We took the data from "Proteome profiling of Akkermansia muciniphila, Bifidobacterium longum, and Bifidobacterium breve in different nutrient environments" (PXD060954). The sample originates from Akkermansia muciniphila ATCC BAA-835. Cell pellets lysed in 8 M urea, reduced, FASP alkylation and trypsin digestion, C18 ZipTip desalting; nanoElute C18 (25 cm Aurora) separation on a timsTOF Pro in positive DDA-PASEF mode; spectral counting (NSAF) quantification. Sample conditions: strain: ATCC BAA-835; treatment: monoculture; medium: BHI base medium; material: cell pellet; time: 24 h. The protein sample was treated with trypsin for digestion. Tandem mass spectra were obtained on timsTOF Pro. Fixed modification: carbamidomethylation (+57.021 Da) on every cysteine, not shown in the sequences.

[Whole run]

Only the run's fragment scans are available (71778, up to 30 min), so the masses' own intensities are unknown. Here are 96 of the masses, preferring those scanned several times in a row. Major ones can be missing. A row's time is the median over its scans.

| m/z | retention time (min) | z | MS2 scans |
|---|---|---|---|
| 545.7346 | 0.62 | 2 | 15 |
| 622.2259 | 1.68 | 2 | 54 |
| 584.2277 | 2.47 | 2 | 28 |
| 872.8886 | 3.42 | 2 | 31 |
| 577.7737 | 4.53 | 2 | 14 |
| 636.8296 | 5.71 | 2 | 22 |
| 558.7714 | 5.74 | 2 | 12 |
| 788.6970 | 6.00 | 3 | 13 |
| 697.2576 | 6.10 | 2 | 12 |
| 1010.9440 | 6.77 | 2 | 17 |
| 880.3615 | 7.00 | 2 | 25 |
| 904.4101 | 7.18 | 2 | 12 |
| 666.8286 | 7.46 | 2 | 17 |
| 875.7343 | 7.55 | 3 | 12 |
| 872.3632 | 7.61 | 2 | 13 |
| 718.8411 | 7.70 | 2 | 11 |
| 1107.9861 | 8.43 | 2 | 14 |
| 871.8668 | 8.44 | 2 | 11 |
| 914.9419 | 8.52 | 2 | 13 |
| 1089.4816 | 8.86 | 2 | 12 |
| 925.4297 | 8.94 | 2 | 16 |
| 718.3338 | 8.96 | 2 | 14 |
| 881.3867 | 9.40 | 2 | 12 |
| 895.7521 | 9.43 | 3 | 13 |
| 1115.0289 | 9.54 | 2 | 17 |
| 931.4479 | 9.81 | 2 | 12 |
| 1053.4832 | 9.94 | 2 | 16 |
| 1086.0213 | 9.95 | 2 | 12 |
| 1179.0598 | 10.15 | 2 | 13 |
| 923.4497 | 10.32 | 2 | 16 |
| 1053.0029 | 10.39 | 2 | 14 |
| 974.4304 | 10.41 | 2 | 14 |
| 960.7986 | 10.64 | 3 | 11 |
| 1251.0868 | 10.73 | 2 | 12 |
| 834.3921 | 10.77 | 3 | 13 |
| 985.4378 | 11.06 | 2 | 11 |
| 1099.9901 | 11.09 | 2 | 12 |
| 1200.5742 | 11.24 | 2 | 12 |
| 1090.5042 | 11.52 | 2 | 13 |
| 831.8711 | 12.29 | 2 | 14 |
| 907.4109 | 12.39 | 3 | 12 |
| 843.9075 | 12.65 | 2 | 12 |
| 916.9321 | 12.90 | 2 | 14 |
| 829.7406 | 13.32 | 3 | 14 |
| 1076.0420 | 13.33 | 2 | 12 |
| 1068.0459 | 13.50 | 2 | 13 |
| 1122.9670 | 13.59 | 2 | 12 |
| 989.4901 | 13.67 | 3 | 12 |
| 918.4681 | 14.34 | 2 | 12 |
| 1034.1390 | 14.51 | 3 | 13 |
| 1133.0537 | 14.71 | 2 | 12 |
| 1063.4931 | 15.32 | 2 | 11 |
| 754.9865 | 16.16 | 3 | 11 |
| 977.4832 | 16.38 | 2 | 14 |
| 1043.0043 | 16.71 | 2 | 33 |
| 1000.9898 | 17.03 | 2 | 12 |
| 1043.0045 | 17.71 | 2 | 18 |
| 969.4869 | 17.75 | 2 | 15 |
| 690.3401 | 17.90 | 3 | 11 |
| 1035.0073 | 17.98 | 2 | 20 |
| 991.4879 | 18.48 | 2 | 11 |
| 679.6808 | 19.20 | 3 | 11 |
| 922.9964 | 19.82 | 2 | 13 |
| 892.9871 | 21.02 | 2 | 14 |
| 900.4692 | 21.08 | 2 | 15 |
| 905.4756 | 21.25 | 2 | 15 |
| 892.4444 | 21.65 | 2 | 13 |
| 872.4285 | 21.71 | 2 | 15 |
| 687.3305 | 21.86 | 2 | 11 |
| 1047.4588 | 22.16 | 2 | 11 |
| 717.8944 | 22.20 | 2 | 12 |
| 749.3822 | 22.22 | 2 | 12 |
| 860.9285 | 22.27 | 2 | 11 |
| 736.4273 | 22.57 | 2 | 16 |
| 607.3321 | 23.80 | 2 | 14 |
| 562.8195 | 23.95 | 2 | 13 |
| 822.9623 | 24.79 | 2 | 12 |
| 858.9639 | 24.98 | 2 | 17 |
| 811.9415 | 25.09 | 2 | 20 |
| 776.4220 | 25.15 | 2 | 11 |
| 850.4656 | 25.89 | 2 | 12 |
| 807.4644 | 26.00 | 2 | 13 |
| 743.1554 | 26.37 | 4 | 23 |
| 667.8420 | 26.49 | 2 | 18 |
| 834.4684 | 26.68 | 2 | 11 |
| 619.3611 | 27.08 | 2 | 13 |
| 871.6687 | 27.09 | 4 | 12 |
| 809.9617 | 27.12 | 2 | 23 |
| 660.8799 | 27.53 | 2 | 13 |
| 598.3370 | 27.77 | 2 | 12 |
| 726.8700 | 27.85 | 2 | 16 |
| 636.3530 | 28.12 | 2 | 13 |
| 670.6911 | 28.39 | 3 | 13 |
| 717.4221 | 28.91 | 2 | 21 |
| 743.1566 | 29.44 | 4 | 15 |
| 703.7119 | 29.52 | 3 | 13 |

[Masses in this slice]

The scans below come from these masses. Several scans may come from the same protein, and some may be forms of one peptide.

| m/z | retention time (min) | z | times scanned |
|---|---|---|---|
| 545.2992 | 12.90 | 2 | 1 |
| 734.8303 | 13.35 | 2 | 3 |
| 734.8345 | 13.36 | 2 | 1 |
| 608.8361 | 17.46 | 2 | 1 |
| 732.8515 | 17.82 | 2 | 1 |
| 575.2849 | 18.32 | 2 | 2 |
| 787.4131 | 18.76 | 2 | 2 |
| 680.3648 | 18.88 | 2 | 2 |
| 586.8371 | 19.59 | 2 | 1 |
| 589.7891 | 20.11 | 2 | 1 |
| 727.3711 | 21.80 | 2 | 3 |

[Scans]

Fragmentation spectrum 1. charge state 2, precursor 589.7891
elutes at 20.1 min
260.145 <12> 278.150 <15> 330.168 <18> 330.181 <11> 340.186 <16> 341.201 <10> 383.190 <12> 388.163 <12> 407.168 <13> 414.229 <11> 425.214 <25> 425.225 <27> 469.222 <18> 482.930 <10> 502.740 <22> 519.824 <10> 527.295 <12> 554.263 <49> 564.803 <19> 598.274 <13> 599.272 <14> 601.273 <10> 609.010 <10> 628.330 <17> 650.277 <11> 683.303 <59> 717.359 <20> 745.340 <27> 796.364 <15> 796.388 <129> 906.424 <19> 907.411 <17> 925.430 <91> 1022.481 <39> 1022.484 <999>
Candidates, best first:
  GVPEIEEFMK 99%
Source protein: beta-N-acetylhexosaminidase (Amuc_0369, B2UN02)
Peak assignments:
1022.484 → y8
796.388 → y6
925.430 → y7
683.303 → y5
554.263 → y4
745.340 → int PEIEEF
425.225 → y3
502.740 → y8-18^2
907.411 → y7-18
340.186 → int PEI
278.150 → y2
598.274 → int PEIEE
383.190 → b4

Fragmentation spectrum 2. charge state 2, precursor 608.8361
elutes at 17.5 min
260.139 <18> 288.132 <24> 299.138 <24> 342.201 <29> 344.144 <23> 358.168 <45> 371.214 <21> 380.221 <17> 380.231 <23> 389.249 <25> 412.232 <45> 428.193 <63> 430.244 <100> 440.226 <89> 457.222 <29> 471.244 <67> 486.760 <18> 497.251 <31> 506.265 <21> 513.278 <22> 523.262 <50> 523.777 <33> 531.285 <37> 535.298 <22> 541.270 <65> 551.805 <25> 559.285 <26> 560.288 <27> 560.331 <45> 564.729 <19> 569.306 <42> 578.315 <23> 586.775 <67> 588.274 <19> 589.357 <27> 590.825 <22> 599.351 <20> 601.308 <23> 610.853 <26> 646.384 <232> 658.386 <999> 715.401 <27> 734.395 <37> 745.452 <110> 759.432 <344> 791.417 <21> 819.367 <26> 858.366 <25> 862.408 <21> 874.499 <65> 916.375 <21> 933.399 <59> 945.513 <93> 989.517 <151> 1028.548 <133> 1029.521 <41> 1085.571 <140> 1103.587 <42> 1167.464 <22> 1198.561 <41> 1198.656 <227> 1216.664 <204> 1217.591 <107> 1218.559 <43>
Candidates, best first:
  IGTWTPATLTR 99%
Source protein: beta-N-acetylhexosaminidase (Amuc_0369, B2UN02)
Peak assignments:
658.386 → y6
759.432 → y7
1216.664 → parent
1085.571 → y10-18
1028.548 → y9-18
945.513 → y8
440.226 → b4-18
541.270 → b5-18
1103.587 → y10
523.777 → y9^2
559.285 → b5
389.249 → y3
288.132 → int TW
371.214 → y7-18^2
260.139 → int TW-28
380.221 → y7^2
Looks chimeric with: LLDEVGTVTIR/2 at m/z 608.35, with b3 342.201, b4 471.244, y6 646.384, y7 745.452, y8 874.499, y9 989.517

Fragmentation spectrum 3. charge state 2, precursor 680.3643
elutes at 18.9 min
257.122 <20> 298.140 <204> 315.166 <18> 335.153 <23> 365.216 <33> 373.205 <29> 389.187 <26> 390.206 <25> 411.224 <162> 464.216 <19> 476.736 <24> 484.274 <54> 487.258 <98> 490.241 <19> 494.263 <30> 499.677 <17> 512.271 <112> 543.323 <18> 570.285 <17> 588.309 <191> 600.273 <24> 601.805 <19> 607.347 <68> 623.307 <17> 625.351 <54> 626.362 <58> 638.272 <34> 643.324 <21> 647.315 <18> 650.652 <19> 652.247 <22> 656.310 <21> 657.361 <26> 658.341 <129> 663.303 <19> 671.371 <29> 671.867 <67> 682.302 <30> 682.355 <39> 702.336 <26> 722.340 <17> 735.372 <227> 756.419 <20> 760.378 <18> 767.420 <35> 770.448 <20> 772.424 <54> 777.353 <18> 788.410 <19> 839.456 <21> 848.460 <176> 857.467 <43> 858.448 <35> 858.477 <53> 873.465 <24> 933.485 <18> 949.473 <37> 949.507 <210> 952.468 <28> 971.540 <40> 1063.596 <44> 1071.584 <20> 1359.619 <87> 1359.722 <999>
Candidates, best first:
  PAEITLFTGSPAR 99%
Source protein: beta-N-acetylhexosaminidase (Amuc_0369, B2UN02)
Peak assignments:
1359.722 → parent
735.372 → y7
949.507 → y9
298.140 → b3
588.309 → y6
848.460 → y8
411.224 → b4
512.271 → b5
487.258 → y5
607.347 → b6-18
625.351 → b6
484.274 → a5
772.424 → b7
494.263 → b5-18
671.371 → parent-18^2
873.465 → b8

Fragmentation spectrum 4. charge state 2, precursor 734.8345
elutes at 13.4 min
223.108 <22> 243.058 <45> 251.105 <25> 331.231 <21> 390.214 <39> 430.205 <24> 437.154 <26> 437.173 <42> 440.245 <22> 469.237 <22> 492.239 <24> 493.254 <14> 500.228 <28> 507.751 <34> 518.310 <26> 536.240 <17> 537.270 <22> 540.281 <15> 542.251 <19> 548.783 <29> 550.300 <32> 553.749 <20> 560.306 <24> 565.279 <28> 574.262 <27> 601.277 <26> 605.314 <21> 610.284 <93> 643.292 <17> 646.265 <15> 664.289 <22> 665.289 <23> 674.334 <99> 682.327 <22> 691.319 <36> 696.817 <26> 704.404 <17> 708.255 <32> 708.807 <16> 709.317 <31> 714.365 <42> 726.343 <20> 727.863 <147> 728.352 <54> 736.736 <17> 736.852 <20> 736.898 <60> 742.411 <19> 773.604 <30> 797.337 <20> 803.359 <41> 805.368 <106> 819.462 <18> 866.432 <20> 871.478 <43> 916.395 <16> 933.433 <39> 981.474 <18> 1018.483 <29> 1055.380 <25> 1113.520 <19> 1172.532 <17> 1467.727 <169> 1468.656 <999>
Candidates, best first:
  SYADVQMHFTNR 99%
Source protein: beta-N-acetylhexosaminidase (Amuc_0369, B2UN02)
Peak assignments:
1468.656 → parent
805.368 → y6
674.334 → y5
437.173 → b4
390.214 → y3
933.433 → y7
691.319 → y11^2
507.751 → y8-18^2
574.262 → y9^2
601.277 → y10-17^2
251.105 → b2
537.270 → y4
223.108 → a2
682.327 → y11-18^2
664.289 → b6
536.240 → b5
916.395 → y7-17

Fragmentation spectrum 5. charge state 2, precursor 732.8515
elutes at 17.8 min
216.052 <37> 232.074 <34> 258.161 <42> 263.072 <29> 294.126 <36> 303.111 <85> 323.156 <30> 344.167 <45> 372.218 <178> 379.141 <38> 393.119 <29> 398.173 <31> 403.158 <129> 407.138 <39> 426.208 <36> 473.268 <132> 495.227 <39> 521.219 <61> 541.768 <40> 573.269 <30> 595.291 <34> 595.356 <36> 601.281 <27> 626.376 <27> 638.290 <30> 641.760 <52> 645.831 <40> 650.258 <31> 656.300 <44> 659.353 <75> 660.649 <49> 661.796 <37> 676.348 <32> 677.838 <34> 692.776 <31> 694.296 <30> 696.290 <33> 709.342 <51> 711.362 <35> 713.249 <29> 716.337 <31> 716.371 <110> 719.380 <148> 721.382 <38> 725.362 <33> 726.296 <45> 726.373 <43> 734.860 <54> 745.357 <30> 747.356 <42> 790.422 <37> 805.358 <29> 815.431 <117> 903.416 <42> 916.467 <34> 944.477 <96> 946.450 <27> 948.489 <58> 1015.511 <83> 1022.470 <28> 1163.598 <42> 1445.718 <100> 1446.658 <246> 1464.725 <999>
Candidates, best first:
  ACAFAEVGWTPAGK 99%
Source protein: beta-N-acetylhexosaminidase (Amuc_0369, B2UN02)
Peak assignments:
372.218 → y4
473.268 → y5
815.431 → y8
716.371 → y7
944.477 → y9
303.111 → b3
1015.511 → y10
659.353 → y6
521.219 → b5
379.141 → int CAF
232.074 → b2
650.258 → b6

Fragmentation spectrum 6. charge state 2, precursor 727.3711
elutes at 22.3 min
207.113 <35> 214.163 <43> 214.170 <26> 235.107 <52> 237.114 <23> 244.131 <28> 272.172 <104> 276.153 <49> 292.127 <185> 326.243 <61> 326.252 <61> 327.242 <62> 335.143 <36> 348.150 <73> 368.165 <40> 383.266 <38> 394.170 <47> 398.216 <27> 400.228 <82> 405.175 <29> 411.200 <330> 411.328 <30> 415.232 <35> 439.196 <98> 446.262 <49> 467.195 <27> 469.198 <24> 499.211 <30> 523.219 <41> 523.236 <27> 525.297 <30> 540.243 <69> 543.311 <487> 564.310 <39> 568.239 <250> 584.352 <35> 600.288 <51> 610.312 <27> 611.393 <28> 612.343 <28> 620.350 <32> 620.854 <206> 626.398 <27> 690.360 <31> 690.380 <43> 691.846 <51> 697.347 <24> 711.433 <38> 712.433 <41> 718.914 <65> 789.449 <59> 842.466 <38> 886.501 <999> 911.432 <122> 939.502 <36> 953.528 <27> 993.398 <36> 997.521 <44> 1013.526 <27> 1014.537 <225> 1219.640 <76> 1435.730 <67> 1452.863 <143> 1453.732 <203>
Candidates, best first:
  AYGFEPVFPGLEK 99%
Source protein: beta-N-acetylhexosaminidase (Amuc_0369, B2UN02)
Peak assignments:
886.501 → y8
543.311 → y5
411.200 → a4
568.239 → b5
1453.732 → parent
292.127 → b3
911.432 → b8
439.196 → b4
1219.640 → y11
540.243 → a5
789.449 → y7
235.107 → b2
691.846 → y12^2
276.153 → y2
446.262 → y4
997.521 → y9-18
690.380 → y6
207.113 → a2
415.232 → int FPGL
525.297 → y5-18
610.312 → y11^2
Looks chimeric with: LVLLGNTDLLQPR/2 at m/z 726.43, with y2 272.172, b3 326.243, y3 400.228, y5 626.398, b7 711.433, y7 842.466

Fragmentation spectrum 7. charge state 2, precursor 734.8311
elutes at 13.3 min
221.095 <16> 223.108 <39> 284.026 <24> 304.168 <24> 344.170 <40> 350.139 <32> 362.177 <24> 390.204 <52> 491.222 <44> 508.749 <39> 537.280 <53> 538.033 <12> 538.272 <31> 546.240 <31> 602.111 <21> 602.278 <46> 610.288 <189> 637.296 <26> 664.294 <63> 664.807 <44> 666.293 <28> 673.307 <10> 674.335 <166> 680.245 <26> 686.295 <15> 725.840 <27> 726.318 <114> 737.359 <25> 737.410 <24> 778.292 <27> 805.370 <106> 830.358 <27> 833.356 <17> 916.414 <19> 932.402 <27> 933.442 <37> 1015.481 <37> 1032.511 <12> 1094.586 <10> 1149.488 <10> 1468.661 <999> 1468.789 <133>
The same precursor as scan 4 and at about the same time. Recurring here: that scan's b6, y3, y4, y5, y6 and y7.
Candidates, best first:
  SYADVQMHFTNR 99%
Source protein: beta-N-acetylhexosaminidase (Amuc_0369, B2UN02)
Peak assignments:
1468.661 → parent
674.335 → y5
726.318 → parent-17^2
805.370 → y6
664.294 → b6
537.280 → y4
390.204 → y3
223.108 → a2
933.442 → y7
1015.481 → y8-17
725.840 → parent-18^2
778.292 → b7-17
932.402 → b8
916.414 → y7-17
1032.511 → y8

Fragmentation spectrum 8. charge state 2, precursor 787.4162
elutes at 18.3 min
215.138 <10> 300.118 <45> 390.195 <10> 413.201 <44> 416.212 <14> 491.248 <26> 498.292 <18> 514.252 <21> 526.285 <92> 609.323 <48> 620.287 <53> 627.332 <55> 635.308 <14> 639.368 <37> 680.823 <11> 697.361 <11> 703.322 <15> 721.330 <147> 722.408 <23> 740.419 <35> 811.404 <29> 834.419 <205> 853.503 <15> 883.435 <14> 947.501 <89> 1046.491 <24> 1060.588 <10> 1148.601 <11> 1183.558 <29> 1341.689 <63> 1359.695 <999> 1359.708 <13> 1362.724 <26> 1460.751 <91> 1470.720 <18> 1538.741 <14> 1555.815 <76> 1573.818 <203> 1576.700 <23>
Candidates, best first:
  LTPDSLIITETQDK 99%
Source protein: beta-N-acetylhexosaminidase (Amuc_0369, B2UN02)
Peak assignments:
1359.695 → y12
834.419 → y7
721.330 → y6
526.285 → int PDSLI
1460.751 → y13
947.501 → y8
1341.689 → y12-18
627.332 → b6
620.287 → y5
609.323 → b6-18
300.118 → int PDS
413.201 → int PDSL
639.368 → int PDSLII
740.419 → b7
491.248 → y4
722.408 → b7-18
514.252 → b5
853.503 → b8
703.322 → y6-18
215.138 → b2
390.195 → y3
1060.588 → y9

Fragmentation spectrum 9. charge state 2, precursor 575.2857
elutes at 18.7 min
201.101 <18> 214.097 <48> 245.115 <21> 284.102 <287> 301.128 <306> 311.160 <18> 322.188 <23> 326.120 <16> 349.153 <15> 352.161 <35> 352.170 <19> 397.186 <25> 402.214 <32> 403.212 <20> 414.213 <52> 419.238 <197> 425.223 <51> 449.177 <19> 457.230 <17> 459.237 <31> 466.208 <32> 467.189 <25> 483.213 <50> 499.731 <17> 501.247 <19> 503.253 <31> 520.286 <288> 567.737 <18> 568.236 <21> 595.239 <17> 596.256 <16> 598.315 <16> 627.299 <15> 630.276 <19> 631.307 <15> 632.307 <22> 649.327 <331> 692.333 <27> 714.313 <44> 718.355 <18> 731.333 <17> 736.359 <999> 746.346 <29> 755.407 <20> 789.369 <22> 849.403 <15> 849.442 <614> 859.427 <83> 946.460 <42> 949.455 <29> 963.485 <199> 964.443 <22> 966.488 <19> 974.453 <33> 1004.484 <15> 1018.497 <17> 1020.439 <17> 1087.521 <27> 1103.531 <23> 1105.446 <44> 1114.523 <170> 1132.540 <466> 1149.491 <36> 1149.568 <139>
Candidates, best first:
  WNISETPFR 99%
Source protein: beta-N-acetylhexosaminidase (Amuc_0369, B2UN02)
Peak assignments:
736.359 → y6
849.442 → y7
649.327 → y5
301.128 → b2
520.286 → y4
284.102 → b2-17
963.485 → y8
419.238 → y3
1149.568 → parent
414.213 → b3
425.223 → y7^2
946.460 → y8-17
402.214 → y3-17
397.186 → b3-17
322.188 → y2
632.307 → y5-17
501.247 → b4
718.355 → y6-18
731.333 → b6

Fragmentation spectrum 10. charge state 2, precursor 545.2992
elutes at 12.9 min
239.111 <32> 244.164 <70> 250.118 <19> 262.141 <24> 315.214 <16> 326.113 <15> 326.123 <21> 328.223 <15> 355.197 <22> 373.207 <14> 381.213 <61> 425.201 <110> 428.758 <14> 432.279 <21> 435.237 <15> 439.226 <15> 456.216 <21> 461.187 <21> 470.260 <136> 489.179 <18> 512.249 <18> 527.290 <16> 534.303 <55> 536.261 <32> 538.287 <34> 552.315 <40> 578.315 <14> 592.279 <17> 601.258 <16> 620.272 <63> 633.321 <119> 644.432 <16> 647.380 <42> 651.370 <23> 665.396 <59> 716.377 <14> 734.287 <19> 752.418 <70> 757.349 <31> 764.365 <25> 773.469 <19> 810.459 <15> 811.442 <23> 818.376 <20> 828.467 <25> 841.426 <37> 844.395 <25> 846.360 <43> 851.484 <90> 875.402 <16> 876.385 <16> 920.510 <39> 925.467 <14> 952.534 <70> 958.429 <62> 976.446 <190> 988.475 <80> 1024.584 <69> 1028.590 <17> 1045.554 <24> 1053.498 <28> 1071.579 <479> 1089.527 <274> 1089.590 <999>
Candidates, best first:
  HTVTLLYDK 99%
Source protein: beta-N-acetylhexosaminidase (Amuc_0369, B2UN02)
Peak assignments:
1089.590 → parent
425.201 → y3
851.484 → y7
752.418 → y6
952.534 → y8
665.396 → b6
534.303 → b5-18
647.380 → b6-18
552.315 → b5
538.287 → y4
239.111 → b2
828.467 → b7
262.141 → y2
651.370 → y5
810.459 → b7-18
439.226 → b4
925.467 → b8-18

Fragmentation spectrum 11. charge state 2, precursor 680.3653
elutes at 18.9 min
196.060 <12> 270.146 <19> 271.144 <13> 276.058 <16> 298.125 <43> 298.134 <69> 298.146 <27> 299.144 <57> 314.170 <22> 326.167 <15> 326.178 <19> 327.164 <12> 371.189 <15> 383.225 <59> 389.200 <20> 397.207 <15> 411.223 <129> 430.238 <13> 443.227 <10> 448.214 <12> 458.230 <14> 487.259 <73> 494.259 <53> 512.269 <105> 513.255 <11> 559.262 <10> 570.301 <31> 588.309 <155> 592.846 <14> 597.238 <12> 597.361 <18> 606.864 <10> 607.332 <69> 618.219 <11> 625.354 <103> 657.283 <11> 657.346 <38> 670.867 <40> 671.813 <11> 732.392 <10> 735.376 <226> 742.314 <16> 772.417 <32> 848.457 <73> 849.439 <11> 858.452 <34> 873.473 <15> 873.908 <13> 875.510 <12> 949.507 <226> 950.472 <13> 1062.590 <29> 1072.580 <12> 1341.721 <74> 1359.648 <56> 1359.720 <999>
The same precursor as scan 3 and at about the same time. Recurring here: that scan's b6, b7, b8, y5, y6, y7, y8 and y9.
Candidates, best first:
  PAEITLFTGSPAR 99%
Source protein: beta-N-acetylhexosaminidase (Amuc_0369, B2UN02)
Peak assignments:
1359.720 → parent
735.376 → y7
949.507 → y9
588.309 → y6
411.223 → b4
512.269 → b5
625.354 → b6
487.259 → y5
848.457 → y8
298.134 → b3
383.225 → a4
494.259 → b5-18
772.417 → b7
570.301 → y6-18
1062.590 → y10
314.170 → int AEI
270.146 → a3
326.178 → y3-17
597.361 → a6
873.473 → b8
430.238 → y4

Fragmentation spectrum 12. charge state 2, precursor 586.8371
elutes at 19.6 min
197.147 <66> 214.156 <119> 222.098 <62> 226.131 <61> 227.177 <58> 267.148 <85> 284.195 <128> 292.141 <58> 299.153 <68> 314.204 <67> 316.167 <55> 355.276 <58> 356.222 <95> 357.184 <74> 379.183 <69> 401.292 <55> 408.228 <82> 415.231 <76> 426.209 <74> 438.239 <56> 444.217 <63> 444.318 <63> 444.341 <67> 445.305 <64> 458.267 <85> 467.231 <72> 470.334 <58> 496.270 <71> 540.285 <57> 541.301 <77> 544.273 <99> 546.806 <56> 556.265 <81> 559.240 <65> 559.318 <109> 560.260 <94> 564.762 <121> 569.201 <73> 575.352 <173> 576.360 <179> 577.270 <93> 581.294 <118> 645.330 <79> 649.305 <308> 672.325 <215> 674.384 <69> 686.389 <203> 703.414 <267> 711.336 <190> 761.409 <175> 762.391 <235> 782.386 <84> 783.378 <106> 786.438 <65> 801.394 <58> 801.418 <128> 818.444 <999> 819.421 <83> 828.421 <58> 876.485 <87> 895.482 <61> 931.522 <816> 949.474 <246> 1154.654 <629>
Candidates, best first:
  QIIDQMALLK 99%
Source protein: beta-N-acetylhexosaminidase (Amuc_0369, B2UN02)
Peak assignments:
818.444 → y7
931.522 → y8
703.414 → y6
686.389 → y6-17
711.336 → b6-18
575.352 → y5
801.418 → y7-17
214.156 → a2
581.294 → b5-17
783.378 → b7-17
782.386 → b7-18
444.318 → y4
895.482 → b8-18
316.167 → int MAL

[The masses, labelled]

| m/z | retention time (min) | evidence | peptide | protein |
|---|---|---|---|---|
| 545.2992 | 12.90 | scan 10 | HTVTLLYDK | beta-N-acetylhexosaminidase (B2UN02) |
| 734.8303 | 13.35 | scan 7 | SYADVQMHFTNR | beta-N-acetylhexosaminidase (B2UN02) |
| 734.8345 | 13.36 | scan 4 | SYADVQMHFTNR | beta-N-acetylhexosaminidase (B2UN02) |
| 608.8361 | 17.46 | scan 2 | IGTWTPATLTR | beta-N-acetylhexosaminidase (B2UN02) |
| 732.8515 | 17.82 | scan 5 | ACAFAEVGWTPAGK | beta-N-acetylhexosaminidase (B2UN02) |
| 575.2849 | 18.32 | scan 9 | WNISETPFR | beta-N-acetylhexosaminidase (B2UN02) |
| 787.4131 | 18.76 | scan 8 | LTPDSLIITETQDK | beta-N-acetylhexosaminidase (B2UN02) |
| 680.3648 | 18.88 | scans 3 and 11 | PAEITLFTGSPAR | beta-N-acetylhexosaminidase (B2UN02) |
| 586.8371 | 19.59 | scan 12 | QIIDQMALLK | beta-N-acetylhexosaminidase (B2UN02) |
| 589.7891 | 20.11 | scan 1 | GVPEIEEFMK | beta-N-acetylhexosaminidase (B2UN02) |
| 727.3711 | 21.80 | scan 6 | AYGFEPVFPGLEK | beta-N-acetylhexosaminidase (B2UN02) |

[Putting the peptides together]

- Scans 1, 2, 3, 4, 5, 6, 7, 8, 9, 10, 11 and 12: 10 peptides of beta-N-acetylhexosaminidase (Amuc_0369, B2UN02). These scans cover residues 27-53, 151-159, 187-196, 348-357, 363-374, 457-469, 501-514, 557-567 and 584-592 of its 665 residues.